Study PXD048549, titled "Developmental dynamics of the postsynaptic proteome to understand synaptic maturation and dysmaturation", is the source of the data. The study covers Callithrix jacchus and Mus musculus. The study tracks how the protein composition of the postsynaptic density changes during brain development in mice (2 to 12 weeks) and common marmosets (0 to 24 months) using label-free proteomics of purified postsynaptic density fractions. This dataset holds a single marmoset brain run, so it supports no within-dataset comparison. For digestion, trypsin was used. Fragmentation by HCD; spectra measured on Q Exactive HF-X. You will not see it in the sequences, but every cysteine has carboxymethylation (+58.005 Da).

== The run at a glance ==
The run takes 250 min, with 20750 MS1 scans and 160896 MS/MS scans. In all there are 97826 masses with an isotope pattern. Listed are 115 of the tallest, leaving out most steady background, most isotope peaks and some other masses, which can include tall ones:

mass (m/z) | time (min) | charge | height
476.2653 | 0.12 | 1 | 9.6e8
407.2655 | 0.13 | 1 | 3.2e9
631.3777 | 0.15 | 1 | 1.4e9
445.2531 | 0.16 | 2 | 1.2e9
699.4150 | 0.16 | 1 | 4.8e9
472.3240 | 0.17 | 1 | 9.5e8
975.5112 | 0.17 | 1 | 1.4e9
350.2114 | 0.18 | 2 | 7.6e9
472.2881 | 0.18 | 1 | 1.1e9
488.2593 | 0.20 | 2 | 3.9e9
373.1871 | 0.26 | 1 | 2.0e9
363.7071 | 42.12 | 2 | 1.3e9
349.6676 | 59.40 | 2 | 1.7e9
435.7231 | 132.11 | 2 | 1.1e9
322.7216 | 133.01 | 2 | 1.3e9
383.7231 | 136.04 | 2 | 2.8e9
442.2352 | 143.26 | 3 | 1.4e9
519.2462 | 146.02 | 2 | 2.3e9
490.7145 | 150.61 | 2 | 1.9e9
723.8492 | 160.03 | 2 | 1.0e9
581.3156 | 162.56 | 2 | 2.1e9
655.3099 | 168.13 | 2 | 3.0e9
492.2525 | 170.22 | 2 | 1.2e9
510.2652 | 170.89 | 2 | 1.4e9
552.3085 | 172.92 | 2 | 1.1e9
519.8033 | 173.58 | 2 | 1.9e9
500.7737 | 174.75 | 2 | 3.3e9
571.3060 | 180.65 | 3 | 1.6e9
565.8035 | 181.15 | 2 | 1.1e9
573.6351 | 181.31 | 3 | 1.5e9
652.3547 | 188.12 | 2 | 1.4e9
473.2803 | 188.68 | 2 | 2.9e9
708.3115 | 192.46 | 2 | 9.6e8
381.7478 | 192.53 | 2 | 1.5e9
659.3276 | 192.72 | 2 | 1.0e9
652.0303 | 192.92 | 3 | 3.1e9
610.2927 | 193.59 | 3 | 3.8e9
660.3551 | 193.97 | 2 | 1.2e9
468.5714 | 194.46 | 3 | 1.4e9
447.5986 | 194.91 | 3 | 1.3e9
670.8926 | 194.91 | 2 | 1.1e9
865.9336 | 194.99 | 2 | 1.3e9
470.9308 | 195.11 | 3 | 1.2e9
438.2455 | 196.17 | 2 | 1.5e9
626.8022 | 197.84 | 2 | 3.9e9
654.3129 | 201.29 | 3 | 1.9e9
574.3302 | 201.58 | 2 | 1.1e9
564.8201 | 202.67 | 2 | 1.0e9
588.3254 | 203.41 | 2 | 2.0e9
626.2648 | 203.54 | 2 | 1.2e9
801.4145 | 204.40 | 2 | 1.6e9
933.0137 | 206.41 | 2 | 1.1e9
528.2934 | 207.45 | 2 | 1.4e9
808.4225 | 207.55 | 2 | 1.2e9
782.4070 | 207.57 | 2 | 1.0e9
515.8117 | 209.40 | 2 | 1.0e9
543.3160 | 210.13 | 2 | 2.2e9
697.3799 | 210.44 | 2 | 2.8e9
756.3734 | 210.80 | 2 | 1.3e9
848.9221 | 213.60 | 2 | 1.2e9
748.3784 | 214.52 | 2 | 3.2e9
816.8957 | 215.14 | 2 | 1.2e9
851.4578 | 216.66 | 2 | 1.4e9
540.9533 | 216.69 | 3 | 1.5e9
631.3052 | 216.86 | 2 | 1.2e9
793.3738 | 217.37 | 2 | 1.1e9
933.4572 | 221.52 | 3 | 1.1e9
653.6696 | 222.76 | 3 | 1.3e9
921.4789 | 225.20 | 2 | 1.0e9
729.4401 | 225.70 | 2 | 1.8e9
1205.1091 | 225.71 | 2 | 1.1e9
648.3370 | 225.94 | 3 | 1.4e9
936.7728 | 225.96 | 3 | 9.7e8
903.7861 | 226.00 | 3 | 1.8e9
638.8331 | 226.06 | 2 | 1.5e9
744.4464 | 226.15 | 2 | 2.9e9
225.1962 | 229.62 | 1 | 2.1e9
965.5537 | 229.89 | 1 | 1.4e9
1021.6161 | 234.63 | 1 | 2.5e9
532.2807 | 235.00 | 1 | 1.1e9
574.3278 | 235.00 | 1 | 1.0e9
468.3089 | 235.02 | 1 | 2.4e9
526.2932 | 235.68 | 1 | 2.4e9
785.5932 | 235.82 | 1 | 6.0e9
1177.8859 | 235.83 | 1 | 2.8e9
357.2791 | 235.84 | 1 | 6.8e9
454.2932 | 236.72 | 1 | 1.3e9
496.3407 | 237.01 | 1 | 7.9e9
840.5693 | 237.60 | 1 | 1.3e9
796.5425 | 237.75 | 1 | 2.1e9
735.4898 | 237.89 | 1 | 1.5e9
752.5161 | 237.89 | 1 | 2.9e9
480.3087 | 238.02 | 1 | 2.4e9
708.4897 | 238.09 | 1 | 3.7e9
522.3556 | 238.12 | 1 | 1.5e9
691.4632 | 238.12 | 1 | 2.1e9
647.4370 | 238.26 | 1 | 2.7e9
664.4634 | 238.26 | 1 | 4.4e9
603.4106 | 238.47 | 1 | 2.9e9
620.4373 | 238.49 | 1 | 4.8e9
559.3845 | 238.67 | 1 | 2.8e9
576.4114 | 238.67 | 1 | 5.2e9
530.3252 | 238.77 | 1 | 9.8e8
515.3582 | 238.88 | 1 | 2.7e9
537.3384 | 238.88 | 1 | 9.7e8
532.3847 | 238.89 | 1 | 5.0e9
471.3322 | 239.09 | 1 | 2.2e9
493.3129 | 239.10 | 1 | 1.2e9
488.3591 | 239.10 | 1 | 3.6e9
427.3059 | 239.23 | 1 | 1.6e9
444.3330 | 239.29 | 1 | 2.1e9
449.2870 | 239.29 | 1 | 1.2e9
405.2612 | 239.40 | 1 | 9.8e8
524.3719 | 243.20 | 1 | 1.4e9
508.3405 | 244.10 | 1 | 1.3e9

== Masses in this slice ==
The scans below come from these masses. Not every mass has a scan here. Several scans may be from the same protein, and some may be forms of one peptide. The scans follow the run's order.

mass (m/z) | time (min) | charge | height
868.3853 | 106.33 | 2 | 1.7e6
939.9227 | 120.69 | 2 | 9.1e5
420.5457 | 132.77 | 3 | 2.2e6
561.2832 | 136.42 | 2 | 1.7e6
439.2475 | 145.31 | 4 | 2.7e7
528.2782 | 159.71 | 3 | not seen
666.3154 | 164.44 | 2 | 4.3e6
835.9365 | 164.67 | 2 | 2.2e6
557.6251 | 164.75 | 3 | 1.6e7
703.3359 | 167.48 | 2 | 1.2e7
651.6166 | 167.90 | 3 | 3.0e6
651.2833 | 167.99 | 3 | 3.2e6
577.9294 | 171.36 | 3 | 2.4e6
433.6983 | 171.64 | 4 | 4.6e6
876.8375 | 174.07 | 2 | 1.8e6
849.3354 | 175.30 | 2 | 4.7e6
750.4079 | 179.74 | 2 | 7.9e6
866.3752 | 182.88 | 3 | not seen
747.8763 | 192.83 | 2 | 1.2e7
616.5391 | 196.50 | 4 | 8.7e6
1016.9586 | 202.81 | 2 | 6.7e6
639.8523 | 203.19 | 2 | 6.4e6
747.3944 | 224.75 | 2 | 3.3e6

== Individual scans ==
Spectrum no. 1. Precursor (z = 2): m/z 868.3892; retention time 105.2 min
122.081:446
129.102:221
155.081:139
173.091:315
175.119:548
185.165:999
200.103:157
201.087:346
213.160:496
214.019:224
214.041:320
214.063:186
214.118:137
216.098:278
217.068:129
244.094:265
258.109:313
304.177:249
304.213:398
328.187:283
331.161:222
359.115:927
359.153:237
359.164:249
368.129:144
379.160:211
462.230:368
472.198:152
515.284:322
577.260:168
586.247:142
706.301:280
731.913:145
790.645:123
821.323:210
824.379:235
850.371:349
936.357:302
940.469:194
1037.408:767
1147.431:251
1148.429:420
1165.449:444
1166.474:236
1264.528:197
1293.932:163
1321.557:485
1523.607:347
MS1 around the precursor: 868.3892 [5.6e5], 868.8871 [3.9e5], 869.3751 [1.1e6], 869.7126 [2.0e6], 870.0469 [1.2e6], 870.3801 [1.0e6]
Top hit: IVDSGVQTDDEDATDR
Conf.: near certain
Competing matches: none close
Ions assigned: 185.165 -> a2 | 1037.408 -> y9 | 175.119 -> y1 | 213.160 -> b2 | 1321.557 -> y12 | 1165.449 -> y10 | 1148.429 -> y10-NH3 | 462.230 -> y4 | 1523.607 -> y14 | 173.091 -> int AT | 936.357 -> y8 | 328.187 -> b3 | 706.301 -> y6 | 359.153 -> int VDSG | 821.323 -> y7 | 1264.528 -> y11 | 577.260 -> y5 | 155.081 -> int AT-H2O

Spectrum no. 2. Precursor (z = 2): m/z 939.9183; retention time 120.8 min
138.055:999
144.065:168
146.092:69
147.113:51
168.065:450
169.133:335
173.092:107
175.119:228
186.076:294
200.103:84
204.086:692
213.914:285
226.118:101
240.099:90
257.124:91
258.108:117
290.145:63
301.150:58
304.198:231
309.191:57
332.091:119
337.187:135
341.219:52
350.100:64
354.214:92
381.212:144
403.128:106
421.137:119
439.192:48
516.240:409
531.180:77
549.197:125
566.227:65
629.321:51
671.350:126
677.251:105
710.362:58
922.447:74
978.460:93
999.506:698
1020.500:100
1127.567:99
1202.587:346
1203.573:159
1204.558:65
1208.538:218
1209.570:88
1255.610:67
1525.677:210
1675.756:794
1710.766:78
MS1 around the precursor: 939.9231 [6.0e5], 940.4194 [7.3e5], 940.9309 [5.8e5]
Top hit: SCTAQQPATTLPEDR with O-linked sugar of composition HexNAc1 (+203.079 Da) (unlocalised)
Conf.: very likely
Competing matches: none close
Ions assigned: 138.055 -> HexNAc fragment oxonium | 1675.756 -> Y0 | 999.506 -> y9 | 204.086 -> HexNAc oxonium | 168.065 -> HexNAc-2H2O oxonium | 516.240 -> y4 | 186.076 -> HexNAc-H2O oxonium | 175.119 -> y1 | 144.065 -> HexNAc fragment oxonium | 549.197 -> b5 | 421.137 -> b4 | 332.091 -> b3-H2O | 173.092 -> int TA | 403.128 -> b4-H2O | 677.251 -> b6 | 226.118 -> int QP | 1127.567 -> y10 | 257.124 -> int QQ | 200.103 -> int AQ | 531.180 -> b5-H2O | 1255.610 -> y11 | 350.100 -> b3 | 290.145 -> y2 | 301.150 -> int TAQ | 629.321 -> y5

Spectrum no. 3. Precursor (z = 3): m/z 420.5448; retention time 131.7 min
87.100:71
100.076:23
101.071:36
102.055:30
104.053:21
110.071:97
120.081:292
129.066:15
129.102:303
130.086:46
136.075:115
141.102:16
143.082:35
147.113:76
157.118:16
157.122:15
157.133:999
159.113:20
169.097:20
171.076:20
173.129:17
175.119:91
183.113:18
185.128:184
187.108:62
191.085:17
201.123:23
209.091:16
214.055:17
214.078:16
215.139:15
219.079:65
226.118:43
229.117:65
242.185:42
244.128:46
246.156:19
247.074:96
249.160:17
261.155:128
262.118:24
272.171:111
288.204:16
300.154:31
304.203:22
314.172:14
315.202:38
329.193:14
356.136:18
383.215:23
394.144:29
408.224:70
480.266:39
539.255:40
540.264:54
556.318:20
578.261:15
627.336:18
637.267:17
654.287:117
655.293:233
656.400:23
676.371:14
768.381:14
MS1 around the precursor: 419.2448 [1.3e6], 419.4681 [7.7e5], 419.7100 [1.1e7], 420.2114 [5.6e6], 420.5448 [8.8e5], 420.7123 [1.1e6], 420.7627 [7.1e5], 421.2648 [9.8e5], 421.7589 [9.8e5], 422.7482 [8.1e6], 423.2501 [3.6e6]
Top hit: SMHYIFPHAR isolated at M+1
Conf.: very likely
Competing matches: none close
Ions assigned: 120.081 -> Imm-F | 136.075 -> Imm-Y | 110.071 -> Imm-H | 175.119 -> y1 | 219.079 -> b2 | 480.266 -> y4 | 383.215 -> y3 | 104.053 -> Imm-M | 246.156 -> y2 | 356.136 -> b3 | 627.336 -> y5 | 191.085 -> a2 | 314.172 -> y5²⁺

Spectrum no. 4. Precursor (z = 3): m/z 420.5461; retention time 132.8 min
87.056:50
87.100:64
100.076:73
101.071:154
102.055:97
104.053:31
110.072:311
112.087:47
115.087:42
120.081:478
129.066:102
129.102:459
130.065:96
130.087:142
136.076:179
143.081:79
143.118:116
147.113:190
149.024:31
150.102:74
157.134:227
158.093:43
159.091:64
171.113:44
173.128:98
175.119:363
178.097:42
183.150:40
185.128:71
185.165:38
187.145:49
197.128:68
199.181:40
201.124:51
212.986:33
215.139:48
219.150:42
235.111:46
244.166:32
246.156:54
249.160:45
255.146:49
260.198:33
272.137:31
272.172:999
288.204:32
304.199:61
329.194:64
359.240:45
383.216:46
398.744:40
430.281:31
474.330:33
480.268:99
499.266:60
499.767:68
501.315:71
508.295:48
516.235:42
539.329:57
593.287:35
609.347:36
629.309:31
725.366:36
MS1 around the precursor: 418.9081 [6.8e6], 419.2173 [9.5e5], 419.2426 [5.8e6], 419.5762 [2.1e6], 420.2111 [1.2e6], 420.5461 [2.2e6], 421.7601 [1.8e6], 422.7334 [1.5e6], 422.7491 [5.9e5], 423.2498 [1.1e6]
Top hit: no peptide assigned

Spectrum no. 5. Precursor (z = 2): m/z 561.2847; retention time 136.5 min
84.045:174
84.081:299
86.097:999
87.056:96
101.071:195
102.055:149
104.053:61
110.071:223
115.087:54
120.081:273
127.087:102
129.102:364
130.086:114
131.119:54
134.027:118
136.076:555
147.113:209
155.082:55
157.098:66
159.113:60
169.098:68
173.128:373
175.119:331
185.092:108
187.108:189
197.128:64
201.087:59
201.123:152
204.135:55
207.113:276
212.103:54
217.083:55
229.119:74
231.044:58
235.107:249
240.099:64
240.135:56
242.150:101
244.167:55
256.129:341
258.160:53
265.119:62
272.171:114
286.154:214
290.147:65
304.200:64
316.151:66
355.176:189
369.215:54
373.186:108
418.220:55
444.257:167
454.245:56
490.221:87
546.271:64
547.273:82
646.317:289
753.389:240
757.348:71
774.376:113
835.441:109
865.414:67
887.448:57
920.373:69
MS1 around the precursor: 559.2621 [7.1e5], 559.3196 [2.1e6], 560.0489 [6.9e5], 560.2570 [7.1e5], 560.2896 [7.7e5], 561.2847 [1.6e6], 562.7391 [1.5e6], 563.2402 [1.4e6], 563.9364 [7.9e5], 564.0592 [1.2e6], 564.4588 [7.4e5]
Top hit: AYLQGVAEDR
Conf.: near certain
Competing matches: none close
Ions assigned: 86.097 -> Imm-L/I | 136.076 -> Imm-Y | 175.119 -> y1 | 646.317 -> y6 | 207.113 -> a2 | 235.107 -> b2 | 101.071 -> Imm-Q | 84.045 -> Imm-E-H2O | 102.055 -> Imm-E | 774.376 -> y7 | 490.221 -> y4 | 757.348 -> y7-NH3 | 290.147 -> y2 | 887.448 -> y8

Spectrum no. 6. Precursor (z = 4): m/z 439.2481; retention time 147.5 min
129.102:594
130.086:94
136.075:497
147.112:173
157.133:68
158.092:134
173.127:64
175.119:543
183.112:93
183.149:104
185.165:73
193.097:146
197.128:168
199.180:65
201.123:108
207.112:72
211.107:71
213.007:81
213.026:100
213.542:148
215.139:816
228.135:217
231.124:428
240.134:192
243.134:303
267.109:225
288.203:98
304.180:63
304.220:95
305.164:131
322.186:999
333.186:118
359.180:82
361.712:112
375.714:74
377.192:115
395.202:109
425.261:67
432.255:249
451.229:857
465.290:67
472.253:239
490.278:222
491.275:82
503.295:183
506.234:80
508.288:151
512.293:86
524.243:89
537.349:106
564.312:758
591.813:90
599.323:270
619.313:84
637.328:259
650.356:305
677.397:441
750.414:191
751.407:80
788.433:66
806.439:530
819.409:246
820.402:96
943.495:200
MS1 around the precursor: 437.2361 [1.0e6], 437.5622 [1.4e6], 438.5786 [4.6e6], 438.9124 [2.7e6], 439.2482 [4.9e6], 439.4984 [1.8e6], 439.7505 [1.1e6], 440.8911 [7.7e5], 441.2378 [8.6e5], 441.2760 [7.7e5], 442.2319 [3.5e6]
Top hit: KRPTPLEIGYSSHLR
Conf.: very likely
Competing matches: none close
Ions assigned: 175.119 -> y1 | 136.075 -> Imm-Y | 599.323 -> y5 | 819.409 -> y7 | 158.092 -> y1-NH3 | 288.203 -> y2 | 512.293 -> y4 | 425.261 -> y3 | 465.290 -> b4-H2O

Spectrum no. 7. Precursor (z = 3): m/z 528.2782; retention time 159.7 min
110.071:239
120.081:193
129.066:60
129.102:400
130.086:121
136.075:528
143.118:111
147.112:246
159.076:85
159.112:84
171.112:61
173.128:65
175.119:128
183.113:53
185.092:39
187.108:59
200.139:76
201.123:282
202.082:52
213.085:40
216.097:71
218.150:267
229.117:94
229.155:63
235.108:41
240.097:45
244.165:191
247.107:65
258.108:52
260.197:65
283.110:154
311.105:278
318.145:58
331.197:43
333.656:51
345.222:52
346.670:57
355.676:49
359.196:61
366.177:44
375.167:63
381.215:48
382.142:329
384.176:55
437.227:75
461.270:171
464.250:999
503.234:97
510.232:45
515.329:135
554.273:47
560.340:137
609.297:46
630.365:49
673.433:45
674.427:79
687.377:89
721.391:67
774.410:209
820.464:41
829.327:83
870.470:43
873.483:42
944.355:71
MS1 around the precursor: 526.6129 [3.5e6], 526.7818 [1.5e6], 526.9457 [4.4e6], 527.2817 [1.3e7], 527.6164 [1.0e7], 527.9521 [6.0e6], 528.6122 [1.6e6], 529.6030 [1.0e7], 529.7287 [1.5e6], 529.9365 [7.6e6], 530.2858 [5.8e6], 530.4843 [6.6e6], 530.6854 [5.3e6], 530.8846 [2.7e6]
Top hit: DLKDHTVSGN[Deamidated]GLGIR
Conf.: near certain
Competing matches: none close
Ions assigned: 201.123 -> a2 | 110.071 -> Imm-H | 774.410 -> y8 | 515.329 -> y5 | 175.119 -> y1 | 229.117 -> b2 | 687.377 -> y7 | 346.670 -> b6-H2O²⁺ | 345.222 -> y3 | 355.676 -> b6²⁺ | 609.297 -> b5 | 873.483 -> y9

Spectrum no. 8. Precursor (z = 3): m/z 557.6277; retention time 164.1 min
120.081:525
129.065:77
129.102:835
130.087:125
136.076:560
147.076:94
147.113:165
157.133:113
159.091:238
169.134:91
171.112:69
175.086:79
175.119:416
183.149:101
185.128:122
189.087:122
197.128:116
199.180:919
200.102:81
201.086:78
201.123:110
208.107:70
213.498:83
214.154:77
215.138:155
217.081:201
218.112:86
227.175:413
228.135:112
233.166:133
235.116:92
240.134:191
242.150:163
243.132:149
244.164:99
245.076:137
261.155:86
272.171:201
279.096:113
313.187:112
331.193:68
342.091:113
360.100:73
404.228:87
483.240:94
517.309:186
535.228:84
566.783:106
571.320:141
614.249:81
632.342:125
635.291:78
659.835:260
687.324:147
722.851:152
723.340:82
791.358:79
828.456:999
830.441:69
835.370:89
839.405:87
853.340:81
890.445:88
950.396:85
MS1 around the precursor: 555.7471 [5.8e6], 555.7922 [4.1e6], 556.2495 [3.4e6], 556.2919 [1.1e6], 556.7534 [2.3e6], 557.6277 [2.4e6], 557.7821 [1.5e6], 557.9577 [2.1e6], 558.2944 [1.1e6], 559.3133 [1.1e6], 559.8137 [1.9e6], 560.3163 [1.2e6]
Top hit: IIEDDEKPVDLTAGR
Conf.: very likely
Competing matches: none close
Ions assigned: 828.456 -> y8 | 199.180 -> a2 | 175.119 -> y1 | 227.175 -> b2 | 517.309 -> y5 | 722.851 -> y13²⁺ | 632.342 -> y6 | 342.091 -> int EDD-H2O | 404.228 -> y4 | 360.100 -> int EDD

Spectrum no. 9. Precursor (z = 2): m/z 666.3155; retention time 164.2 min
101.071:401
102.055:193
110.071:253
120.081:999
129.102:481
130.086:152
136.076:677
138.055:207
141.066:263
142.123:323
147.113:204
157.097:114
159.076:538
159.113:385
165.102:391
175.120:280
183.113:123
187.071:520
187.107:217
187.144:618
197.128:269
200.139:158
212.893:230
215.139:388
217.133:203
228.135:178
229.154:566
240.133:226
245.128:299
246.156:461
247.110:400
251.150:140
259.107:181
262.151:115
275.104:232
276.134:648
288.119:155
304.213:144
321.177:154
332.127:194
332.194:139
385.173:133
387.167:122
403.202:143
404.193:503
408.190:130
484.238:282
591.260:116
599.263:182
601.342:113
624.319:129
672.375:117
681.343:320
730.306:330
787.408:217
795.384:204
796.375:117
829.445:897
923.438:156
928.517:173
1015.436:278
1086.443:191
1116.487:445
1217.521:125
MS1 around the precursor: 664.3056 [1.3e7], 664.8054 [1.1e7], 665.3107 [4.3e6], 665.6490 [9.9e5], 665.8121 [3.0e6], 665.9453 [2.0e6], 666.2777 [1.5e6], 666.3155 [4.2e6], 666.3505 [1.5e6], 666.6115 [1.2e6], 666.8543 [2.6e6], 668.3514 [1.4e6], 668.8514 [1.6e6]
Top hit: ITTGEVMDYSSK isolated at M+1
Conf.: near certain
Competing matches: none close
Ions assigned: 136.076 -> Imm-Y | 187.144 -> a2 | 129.102 -> y1-H2O | 1116.487 -> y10 | 215.139 -> b2 | 730.306 -> y6 | 484.238 -> y4 | 1015.436 -> y9 | 197.128 -> b2-H2O | 147.113 -> y1 | 102.055 -> Imm-E | 599.263 -> y5 | 288.119 -> int TGE | 321.177 -> y3 | 130.086 -> y1-NH3 | 1217.521 -> y11

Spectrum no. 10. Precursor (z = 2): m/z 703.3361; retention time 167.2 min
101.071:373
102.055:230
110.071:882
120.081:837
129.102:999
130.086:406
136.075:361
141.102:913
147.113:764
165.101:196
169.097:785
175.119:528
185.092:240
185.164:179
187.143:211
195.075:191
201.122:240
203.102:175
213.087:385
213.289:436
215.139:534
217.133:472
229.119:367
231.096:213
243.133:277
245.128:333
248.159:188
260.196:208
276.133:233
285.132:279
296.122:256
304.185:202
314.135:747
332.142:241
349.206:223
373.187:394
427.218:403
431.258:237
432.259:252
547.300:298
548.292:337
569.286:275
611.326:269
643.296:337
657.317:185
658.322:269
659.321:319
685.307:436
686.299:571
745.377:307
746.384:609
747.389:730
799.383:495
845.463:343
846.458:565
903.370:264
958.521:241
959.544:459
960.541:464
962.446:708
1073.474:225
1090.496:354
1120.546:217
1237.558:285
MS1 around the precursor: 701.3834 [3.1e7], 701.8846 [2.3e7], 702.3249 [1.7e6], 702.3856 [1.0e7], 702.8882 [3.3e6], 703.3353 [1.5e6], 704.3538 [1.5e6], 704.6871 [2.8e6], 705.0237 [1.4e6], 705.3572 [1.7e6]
Top hit: APFQYTEGYTTK
Conf.: near certain
Competing matches: none close
Ions assigned: 129.102 -> y1-H2O | 141.102 -> a2 | 120.081 -> Imm-F | 169.097 -> b2 | 147.113 -> y1 | 962.446 -> y8 | 799.383 -> y7 | 130.086 -> y1-NH3 | 373.187 -> int PFQ | 101.071 -> Imm-Q | 136.075 -> Imm-Y | 1090.496 -> y9 | 1237.558 -> y10 | 569.286 -> y5 | 102.055 -> Imm-E | 1073.474 -> y9-NH3 | 349.206 -> y3 | 248.159 -> y2

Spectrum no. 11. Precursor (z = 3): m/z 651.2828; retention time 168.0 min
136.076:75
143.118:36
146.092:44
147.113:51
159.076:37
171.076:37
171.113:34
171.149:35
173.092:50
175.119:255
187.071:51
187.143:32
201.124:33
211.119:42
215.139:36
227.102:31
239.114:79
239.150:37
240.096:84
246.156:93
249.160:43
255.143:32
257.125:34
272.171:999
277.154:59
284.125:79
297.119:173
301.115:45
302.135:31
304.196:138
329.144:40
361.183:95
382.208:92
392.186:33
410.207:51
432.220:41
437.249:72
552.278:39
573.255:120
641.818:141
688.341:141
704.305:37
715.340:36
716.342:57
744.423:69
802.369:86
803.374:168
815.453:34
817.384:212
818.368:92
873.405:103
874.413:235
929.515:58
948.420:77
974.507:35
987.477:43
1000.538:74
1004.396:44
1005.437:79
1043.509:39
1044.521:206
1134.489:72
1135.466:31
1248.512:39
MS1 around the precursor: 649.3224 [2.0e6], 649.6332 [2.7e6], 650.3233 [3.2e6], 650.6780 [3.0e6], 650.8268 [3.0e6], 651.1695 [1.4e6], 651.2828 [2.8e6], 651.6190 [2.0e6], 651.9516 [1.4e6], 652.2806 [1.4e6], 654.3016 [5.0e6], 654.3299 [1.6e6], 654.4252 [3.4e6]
Top hit: VRGPYDEMGENMADDPR
Conf.: near certain
Competing matches: none close
Ions assigned: 272.171 -> y2 | 175.119 -> y1 | 817.384 -> b7 | 688.341 -> b6 | 573.255 -> y5 | 1005.437 -> b9 | 948.420 -> b8 | 136.076 -> Imm-Y | 1134.489 -> b10 | 187.071 -> int GE | 301.115 -> int GEN | 1004.396 -> y9 | 1248.512 -> b11 | 239.150 -> b2-NH3 | 159.076 -> int GE-CO | 704.305 -> y6 | 255.143 -> y2-NH3 | 1135.466 -> y10
Likely interfering peptide: QQGLASYDYVR [z=2] - 257.125 -> b2 | 437.249 -> y3 | 552.278 -> y4 | 715.340 -> y5 | 802.369 -> y6 | 873.405 -> y7 | 1043.509 -> y9

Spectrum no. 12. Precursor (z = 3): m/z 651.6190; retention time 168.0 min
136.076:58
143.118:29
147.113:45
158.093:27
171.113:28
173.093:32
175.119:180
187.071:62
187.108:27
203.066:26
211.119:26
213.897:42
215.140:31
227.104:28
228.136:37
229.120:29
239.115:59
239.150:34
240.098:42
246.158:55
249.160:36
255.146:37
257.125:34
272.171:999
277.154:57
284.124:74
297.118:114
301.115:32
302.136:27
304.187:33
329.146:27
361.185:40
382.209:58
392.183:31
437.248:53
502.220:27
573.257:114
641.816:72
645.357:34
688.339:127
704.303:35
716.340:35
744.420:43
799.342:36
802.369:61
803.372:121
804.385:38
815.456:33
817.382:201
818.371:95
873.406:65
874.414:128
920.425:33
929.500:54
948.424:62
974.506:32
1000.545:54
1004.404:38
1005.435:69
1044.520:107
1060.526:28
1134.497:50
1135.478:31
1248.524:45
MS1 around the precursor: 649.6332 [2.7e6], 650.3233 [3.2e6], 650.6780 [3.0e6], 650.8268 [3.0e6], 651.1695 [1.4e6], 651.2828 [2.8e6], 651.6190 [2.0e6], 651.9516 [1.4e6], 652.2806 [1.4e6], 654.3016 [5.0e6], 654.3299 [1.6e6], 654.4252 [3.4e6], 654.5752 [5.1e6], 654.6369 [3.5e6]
Top hit: VRGPYDEMGENMADDPR isolated at M+1
Conf.: near certain
Competing matches: none close
Ions assigned: 272.171 -> y2 | 817.382 -> b7 | 175.119 -> y1 | 688.339 -> b6 | 573.257 -> y5 | 1005.435 -> b9 | 948.424 -> b8 | 187.071 -> int GE | 136.076 -> Imm-Y | 1134.497 -> b10 | 1248.524 -> b11 | 1004.404 -> y9 | 255.146 -> y2-NH3 | 704.303 -> y6 | 239.150 -> b2-NH3 | 920.425 -> a8 | 301.115 -> int GEN | 502.220 -> y4 | 158.093 -> y1-NH3

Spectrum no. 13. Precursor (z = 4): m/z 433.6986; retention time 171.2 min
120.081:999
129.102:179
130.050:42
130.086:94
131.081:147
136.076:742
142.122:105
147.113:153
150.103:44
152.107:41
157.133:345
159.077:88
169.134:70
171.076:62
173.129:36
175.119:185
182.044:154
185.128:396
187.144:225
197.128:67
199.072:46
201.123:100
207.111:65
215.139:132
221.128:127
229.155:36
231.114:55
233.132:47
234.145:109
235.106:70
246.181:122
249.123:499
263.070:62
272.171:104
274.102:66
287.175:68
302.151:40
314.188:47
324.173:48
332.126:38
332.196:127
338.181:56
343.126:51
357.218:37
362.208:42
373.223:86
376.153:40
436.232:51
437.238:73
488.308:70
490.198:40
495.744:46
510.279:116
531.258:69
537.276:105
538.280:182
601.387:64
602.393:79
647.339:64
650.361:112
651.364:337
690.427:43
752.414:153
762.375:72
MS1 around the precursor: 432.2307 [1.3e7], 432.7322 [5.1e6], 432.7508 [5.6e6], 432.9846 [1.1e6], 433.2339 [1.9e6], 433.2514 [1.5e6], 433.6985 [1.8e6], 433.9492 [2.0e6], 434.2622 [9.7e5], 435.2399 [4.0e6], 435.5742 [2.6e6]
Top hit: SADSFYADIDHHTPR
Conf.: near certain
Competing matches: none close
Ions assigned: 120.081 -> Imm-F | 136.076 -> Imm-Y | 175.119 -> y1 | 131.081 -> a2 | 510.279 -> y4 | 272.171 -> y2 | 159.077 -> b2 | 373.223 -> y3 | 762.375 -> y6 | 531.258 -> y9²⁺ | 274.102 -> b3 | 647.339 -> y5 | 343.126 -> b4-H2O | 324.173 -> y5²⁺ | 495.744 -> y8²⁺ | 490.198 -> b5-H2O

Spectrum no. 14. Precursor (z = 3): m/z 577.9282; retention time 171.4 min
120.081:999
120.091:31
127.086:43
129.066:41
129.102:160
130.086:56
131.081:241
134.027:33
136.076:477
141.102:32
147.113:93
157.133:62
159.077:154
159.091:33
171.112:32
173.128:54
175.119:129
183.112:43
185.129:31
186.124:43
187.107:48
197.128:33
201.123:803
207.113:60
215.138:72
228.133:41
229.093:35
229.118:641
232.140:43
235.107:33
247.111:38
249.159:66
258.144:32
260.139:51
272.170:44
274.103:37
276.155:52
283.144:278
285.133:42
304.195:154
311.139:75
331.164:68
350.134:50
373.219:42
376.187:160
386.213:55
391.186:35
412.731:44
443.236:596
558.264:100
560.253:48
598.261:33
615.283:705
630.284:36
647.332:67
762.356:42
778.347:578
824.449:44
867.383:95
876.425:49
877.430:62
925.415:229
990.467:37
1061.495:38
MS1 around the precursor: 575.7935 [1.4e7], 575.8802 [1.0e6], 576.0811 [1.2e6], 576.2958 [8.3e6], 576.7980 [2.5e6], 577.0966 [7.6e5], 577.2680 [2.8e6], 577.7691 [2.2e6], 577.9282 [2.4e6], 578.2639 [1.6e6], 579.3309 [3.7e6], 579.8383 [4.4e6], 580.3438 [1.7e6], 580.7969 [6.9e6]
Same neutral mass as scan 13, in a different charge state and at about the same time. Recurring here: scan 13's b2, b3, y1, y2, y3 and y5.
Top hit: SADSFYADIDHHTPR
Conf.: near certain
Competing matches: none close
Ions assigned: 120.081 -> Imm-F | 778.347 -> y13-H2O²⁺ | 136.076 -> Imm-Y | 131.081 -> a2 | 159.077 -> b2 | 175.119 -> y1 | 647.332 -> y5 | 350.134 -> int DSF | 272.170 -> y2 | 762.356 -> y6 | 373.219 -> y3 | 1061.495 -> y9 | 274.103 -> b3 | 990.467 -> y8

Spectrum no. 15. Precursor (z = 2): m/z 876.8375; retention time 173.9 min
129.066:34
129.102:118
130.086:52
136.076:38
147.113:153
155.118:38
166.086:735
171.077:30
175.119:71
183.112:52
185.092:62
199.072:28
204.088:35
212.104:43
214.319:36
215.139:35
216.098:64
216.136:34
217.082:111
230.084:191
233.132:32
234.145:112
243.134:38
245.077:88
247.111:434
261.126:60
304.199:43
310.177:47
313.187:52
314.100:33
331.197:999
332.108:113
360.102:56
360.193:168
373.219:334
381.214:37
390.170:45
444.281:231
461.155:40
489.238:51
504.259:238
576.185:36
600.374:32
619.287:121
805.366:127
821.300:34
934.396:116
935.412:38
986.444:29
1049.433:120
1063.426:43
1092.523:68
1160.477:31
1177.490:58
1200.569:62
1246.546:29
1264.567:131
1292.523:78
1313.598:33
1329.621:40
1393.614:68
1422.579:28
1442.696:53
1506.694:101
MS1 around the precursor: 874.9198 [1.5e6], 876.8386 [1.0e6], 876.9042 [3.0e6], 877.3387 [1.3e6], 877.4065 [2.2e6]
Top hit: TDDEDQDEWDMPTR
Conf.: near certain
Competing matches: none close
Ions assigned: 373.219 -> y3 | 504.259 -> y4 | 805.366 -> y6 | 619.287 -> y5 | 1049.433 -> y8 | 332.108 -> b3 | 217.082 -> b2 | 1292.523 -> y10 | 175.119 -> y1 | 1177.490 -> y9 | 360.102 -> int DDE | 461.155 -> b4 | 314.100 -> b3-H2O | 1160.477 -> y9-NH3 | 199.072 -> b2-H2O

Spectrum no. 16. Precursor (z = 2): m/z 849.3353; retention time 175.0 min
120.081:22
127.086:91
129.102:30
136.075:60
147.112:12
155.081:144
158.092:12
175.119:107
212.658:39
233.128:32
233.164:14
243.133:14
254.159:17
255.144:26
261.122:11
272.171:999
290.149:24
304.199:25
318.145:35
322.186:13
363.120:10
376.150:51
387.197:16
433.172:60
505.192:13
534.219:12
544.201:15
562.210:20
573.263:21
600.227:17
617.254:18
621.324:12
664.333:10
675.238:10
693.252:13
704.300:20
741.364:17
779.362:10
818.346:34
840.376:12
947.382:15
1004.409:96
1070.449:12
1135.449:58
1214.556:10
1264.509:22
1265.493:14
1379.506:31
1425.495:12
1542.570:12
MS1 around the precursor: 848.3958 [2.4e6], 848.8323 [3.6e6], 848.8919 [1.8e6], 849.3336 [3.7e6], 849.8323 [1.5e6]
Top hit: GPYDEMGENMADDPR isolated at M+1
Conf.: near certain
Competing matches: none close
Ions assigned: 272.171 -> y2 | 155.081 -> b2 | 175.119 -> y1 | 1004.409 -> y9 | 127.086 -> a2 | 433.172 -> b4 | 136.075 -> Imm-Y | 1135.449 -> y10 | 376.150 -> int PYD | 318.145 -> b3 | 818.346 -> y7 | 233.128 -> int PY-CO | 1379.506 -> y12 | 255.144 -> y2-NH3 | 290.149 -> a3 | 1264.509 -> y11 | 573.263 -> y5 | 704.300 -> y6 | 562.210 -> b5 | 254.159 -> y2-H2O | 387.197 -> y3 | 544.201 -> b5-H2O | 947.382 -> y8 | 505.192 -> int PYDE | 693.252 -> b6 | 158.092 -> y1-NH3 | 534.219 -> a5 | 1542.570 -> y13 | 1425.495 -> b13 | 261.122 -> int PY | 675.238 -> b6-H2O

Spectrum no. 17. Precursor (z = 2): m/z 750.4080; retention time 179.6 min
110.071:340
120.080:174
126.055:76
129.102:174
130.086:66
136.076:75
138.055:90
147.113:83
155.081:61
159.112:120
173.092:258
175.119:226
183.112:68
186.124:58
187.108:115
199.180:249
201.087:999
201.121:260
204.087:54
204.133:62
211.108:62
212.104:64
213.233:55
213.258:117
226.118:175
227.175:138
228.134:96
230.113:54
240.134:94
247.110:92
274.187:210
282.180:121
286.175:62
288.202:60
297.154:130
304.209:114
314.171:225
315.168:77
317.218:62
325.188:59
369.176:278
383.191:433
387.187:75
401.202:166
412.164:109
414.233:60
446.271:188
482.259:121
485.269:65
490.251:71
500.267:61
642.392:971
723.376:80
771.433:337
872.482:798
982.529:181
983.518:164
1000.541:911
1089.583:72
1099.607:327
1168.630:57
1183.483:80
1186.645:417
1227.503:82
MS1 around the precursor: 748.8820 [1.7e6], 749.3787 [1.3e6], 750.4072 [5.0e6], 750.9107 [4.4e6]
Top hit: AEISVQTEPVGTIR
Conf.: near certain
Competing matches: none close
Ions assigned: 201.087 -> b2 | 642.392 -> y6 | 1000.541 -> y9 | 872.482 -> y8 | 383.191 -> b4-H2O | 1186.645 -> y11 | 771.433 -> y7 | 1099.607 -> y10 | 201.121 -> int IS | 173.092 -> a2 | 175.119 -> y1 | 314.171 -> b3 | 446.271 -> y4 | 982.529 -> y9-H2O | 401.202 -> b4 | 983.518 -> y9-NH3 | 297.154 -> int SVQ-H2O | 482.259 -> b5-H2O | 159.112 -> int SV-CO | 187.108 -> int SV | 228.134 -> int VQ | 315.168 -> int SVQ | 183.112 -> int IS-H2O | 212.104 -> int QT-H2O | 286.175 -> a3 | 500.267 -> b5 | 288.202 -> y2 | 1168.630 -> y11-H2O | 230.113 -> int QT

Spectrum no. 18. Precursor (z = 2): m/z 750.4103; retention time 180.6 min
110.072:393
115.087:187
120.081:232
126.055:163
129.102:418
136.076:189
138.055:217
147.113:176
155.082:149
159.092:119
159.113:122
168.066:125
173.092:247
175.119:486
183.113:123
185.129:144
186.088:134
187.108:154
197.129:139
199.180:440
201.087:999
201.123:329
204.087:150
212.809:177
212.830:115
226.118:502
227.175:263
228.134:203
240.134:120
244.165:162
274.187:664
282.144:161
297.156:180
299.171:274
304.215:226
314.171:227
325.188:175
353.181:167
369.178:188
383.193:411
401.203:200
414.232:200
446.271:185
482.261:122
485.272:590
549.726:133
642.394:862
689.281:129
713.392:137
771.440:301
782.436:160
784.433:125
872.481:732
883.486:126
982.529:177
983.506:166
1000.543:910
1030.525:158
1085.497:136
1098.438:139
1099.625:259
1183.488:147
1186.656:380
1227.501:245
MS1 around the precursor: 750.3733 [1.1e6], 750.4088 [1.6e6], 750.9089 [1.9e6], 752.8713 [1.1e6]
Same precursor as scan 17. The peaks in common include that scan's b3, b4, y1, y4, y6, y7, y8 and y9.
Top hit: AEISVQTEPVGTIR
Conf.: near certain
Competing matches: none close
Ions assigned: 201.087 -> b2 | 1000.543 -> y9 | 642.394 -> y6 | 872.481 -> y8 | 175.119 -> y1 | 383.193 -> b4-H2O | 771.440 -> y7 | 173.092 -> a2 | 314.171 -> b3 | 401.203 -> b4 | 446.271 -> y4 | 982.529 -> y9-H2O | 482.261 -> b5-H2O

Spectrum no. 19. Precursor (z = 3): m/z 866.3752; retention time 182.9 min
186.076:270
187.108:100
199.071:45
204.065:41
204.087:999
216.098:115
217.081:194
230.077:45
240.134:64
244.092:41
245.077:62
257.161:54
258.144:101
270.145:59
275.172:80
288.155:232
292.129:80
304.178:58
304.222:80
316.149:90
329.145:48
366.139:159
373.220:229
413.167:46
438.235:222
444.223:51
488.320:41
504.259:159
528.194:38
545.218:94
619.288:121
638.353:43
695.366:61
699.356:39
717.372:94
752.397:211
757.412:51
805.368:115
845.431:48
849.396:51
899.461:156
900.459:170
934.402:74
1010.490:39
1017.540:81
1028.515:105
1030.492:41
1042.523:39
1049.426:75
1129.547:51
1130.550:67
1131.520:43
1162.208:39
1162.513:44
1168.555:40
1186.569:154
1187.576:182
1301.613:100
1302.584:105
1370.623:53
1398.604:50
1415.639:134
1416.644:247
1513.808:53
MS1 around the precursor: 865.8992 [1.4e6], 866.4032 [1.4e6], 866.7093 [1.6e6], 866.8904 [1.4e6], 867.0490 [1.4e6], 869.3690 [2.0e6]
Against scan 15, the neutral mass is about 844.44 Da heavier. Shared peaks include that scan's y3, y4, y5, y6 and y8.
Top hit: KSVDTSVQTDDEDQDEWDMPTR
Conf.: very likely
Competing matches: none close
Ions assigned: 373.220 -> y3 | 504.259 -> y4 | 619.288 -> y5 | 805.368 -> y6 | 717.372 -> b7 | 1049.426 -> y8 | 934.402 -> y7 | 845.431 -> b8 | 699.356 -> b7-H2O

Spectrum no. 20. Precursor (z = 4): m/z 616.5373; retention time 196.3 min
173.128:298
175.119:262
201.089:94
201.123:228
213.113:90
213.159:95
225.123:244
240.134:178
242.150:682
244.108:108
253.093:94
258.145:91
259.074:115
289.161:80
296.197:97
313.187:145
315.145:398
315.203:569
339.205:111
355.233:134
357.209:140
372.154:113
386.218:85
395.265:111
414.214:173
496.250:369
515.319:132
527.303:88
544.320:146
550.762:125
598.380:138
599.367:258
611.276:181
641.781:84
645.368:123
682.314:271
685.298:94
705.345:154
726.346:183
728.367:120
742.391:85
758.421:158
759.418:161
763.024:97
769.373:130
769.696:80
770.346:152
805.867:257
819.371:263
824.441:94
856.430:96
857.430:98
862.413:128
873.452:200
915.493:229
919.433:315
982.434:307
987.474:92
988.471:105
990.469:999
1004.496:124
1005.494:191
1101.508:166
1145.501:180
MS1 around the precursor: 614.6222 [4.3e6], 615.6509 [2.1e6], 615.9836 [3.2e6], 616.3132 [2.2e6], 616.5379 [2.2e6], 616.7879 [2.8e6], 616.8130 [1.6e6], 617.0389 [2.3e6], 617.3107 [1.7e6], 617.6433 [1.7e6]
Top hit: GTESLDHLAGLSHYYHADTGYR
Conf.: near certain
Competing matches: none close
Ions assigned: 242.150 -> int LAG | 496.250 -> y4 | 982.434 -> y8 | 682.314 -> y6 | 819.371 -> y7 | 175.119 -> y1 | 805.867 -> y14²⁺ | 611.276 -> y5 | 1145.501 -> y9 | 770.346 -> y13²⁺ | 355.233 -> int LAGL | 862.413 -> y15²⁺ | 685.298 -> y11²⁺ | 641.781 -> y10²⁺
Likely interfering peptide: EKVPCILMNNTQQLR [z=3] - 258.145 -> b2 | 357.209 -> b3 | 544.320 -> y4 | 645.368 -> y5 | 728.367 -> b6 | 873.452 -> y7 | 1004.496 -> y8

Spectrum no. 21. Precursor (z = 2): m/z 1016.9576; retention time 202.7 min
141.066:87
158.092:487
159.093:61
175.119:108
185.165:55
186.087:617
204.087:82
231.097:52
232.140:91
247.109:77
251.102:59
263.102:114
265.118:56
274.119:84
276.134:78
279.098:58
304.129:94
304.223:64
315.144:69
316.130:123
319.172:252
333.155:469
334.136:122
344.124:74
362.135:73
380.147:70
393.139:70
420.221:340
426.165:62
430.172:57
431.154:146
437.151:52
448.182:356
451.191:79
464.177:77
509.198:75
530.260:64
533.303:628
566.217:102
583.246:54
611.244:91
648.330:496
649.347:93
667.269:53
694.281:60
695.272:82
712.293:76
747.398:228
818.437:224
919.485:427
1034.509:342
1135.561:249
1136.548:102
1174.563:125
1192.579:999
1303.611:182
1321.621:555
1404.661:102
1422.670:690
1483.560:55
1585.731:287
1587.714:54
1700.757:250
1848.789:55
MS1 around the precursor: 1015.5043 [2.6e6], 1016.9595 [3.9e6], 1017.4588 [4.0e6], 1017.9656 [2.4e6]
Top hit: NAFDYTEGTDTAVDLTSGR
Conf.: near certain
Competing matches: none close
Ions assigned: 1192.579 -> y12 | 1422.670 -> y14 | 533.303 -> y5 | 186.087 -> b2 | 1321.621 -> y13 | 648.330 -> y6 | 158.092 -> a2 | 333.155 -> b3 | 919.485 -> y9 | 448.182 -> b4 | 1034.509 -> y10 | 420.221 -> y4 | 1585.731 -> y15 | 319.172 -> y3 | 1700.757 -> y16 | 1135.561 -> y11 | 747.398 -> y7 | 818.437 -> y8 | 1303.611 -> y13-H2O | 431.154 -> b4-NH3 | 1174.563 -> y12-H2O | 316.130 -> b3-NH3 | 263.102 -> int FD | 175.119 -> y1 | 1404.661 -> y14-H2O | 232.140 -> y2 | 611.244 -> b5 | 695.272 -> b6-NH3 | 247.109 -> int YT-H2O | 712.293 -> b6 | 362.135 -> int DYT-H2O | 380.147 -> int DYT | 315.144 -> b3-H2O | 426.165 -> int FDY | 694.281 -> b6-H2O | 251.102 -> int DY-CO | 279.098 -> int DY | 430.172 -> b4-H2O | 265.118 -> int YT | 583.246 -> a5 | 231.097 -> int TE

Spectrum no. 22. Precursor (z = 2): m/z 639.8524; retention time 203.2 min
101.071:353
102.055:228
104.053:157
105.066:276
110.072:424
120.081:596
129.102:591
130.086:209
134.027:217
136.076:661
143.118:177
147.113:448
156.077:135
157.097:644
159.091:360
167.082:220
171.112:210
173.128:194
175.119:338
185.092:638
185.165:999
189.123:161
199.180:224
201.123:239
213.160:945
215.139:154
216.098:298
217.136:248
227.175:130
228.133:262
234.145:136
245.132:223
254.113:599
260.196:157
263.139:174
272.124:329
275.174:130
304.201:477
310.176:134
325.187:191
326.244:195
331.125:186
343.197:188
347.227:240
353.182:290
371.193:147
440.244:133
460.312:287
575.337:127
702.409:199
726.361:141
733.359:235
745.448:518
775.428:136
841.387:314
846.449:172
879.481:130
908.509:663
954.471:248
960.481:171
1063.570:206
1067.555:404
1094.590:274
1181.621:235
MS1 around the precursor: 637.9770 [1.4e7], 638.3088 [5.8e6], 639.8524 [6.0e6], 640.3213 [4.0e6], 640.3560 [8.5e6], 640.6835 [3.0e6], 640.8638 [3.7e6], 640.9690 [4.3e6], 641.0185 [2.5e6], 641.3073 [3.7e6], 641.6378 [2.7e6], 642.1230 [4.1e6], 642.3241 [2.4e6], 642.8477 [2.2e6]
Top hit: PSSVYGLDLSIK
Conf.: near certain
Competing matches: none close
Ions assigned: 908.509 -> y8 | 136.076 -> Imm-Y | 157.097 -> a2 | 185.092 -> b2 | 254.113 -> b3-H2O | 129.102 -> y1-H2O | 745.448 -> y7 | 147.113 -> y1 | 272.124 -> b3 | 353.182 -> b4-H2O | 460.312 -> y4 | 1094.590 -> y10 | 347.227 -> y3 | 1181.621 -> y11 | 167.082 -> b2-H2O | 130.086 -> y1-NH3 | 343.197 -> a4 | 260.196 -> y2 | 371.193 -> b4 | 575.337 -> y5

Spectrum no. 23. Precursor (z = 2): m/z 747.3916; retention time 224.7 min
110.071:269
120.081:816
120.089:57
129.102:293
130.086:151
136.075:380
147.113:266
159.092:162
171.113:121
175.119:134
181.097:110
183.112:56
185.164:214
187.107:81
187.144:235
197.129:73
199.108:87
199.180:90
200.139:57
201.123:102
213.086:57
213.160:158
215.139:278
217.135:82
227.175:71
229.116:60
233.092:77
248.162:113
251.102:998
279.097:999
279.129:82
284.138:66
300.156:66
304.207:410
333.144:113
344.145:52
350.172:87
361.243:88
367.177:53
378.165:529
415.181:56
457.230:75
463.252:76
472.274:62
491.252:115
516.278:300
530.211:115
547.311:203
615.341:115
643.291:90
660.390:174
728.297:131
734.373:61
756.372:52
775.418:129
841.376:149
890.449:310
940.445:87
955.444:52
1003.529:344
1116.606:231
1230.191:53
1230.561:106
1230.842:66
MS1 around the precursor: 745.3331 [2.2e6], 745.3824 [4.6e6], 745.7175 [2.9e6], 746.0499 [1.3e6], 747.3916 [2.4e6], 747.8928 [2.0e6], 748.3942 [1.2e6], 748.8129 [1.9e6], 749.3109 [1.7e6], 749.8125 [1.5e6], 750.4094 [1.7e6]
Top hit: N[Deamidated]YVLIDDIGEITK
Conf.: near certain
Competing matches: none close
Ions assigned: 279.097 -> b2 | 251.102 -> a2 | 378.165 -> b3 | 136.075 -> Imm-Y | 1003.529 -> y9 | 890.449 -> y8 | 129.102 -> y1-H2O | 215.139 -> int IT | 147.113 -> y1 | 187.144 -> int IT-CO | 1116.606 -> y10 | 185.164 -> int VL-CO | 547.311 -> y5 | 660.390 -> y6 | 213.160 -> int VL | 130.086 -> y1-NH3 | 775.418 -> y7 | 171.113 -> int IG | 491.252 -> b4 | 248.162 -> y2 | 201.123 -> int ID-CO | 199.180 -> int LI-CO | 361.243 -> y3 | 350.172 -> a3 | 463.252 -> a4 | 457.230 -> int LIDD | 197.129 -> int IT-H2O | 227.175 -> int LI | 300.156 -> int IGE | 472.274 -> y4-H2O | 229.116 -> int ID | 415.181 -> int DIGE | 344.145 -> int IDD

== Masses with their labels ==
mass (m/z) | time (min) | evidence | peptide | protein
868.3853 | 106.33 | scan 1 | IVDSGVQTDDEDATDR | PCLO
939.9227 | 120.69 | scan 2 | SCTAQQPATTLPEDR with O-linked sugar of composition HexNAc1 (+203.079 Da); the site is not settled | PCLO
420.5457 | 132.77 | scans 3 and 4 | SMHYIFPHAR isolated at M+1 | PCLO
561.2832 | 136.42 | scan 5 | AYLQGVAEDR | PCLO
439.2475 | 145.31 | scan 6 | KRPTPLEIGYSSHLR | PCLO
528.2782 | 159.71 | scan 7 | DLKDHTVSGN[Deamidated]GLGIR | PCLO
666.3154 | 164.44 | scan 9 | ITTGEVMDYSSK isolated at M+1 | PCLO
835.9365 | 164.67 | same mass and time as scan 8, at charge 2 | IIEDDEKPVDLTAGR | PCLO
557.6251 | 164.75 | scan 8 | IIEDDEKPVDLTAGR | PCLO
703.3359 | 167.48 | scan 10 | APFQYTEGYTTK | PCLO
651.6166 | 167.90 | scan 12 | VRGPYDEMGENMADDPR isolated at M+1 | PCLO
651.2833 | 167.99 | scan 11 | VRGPYDEMGENMADDPR | PCLO
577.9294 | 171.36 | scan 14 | SADSFYADIDHHTPR | PCLO
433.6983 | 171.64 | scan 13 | SADSFYADIDHHTPR | PCLO
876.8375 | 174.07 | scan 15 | TDDEDQDEWDMPTR | PCLO
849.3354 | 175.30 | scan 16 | GPYDEMGENMADDPR isolated at M+1 | PCLO
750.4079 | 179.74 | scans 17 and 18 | AEISVQTEPVGTIR | PCLO
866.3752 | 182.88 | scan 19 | KSVDTSVQTDDEDQDEWDMPTR | PCLO
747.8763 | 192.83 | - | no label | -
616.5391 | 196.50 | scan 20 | GTESLDHLAGLSHYYHADTGYR | PCLO
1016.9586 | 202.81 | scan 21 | NAFDYTEGTDTAVDLTSGR | PCLO
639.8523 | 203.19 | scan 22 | PSSVYGLDLSIK | PCLO
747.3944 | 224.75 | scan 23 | N[Deamidated]YVLIDDIGEITK | PCLO

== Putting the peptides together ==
- Scans 1, 2, 3, 5, 6, 7, 8, 9, 10, 11, 12, 13, 14, 15, 16, 17, 18, 19, 20, 21, 22 and 23: 19 peptides of Protein piccolo (PCLO, F7GR19). These scans cover residues 2892-2906, 2922-2936, 2981-3011, 3389-3405, 3410-3425, 3436-3457, 3492-3505, 3561-3575, 3665-3676, 3792-3801, 4000-4027, 4105-4126, 4265-4276, 4457-4466 and 4472-4486 of its 5187 residues.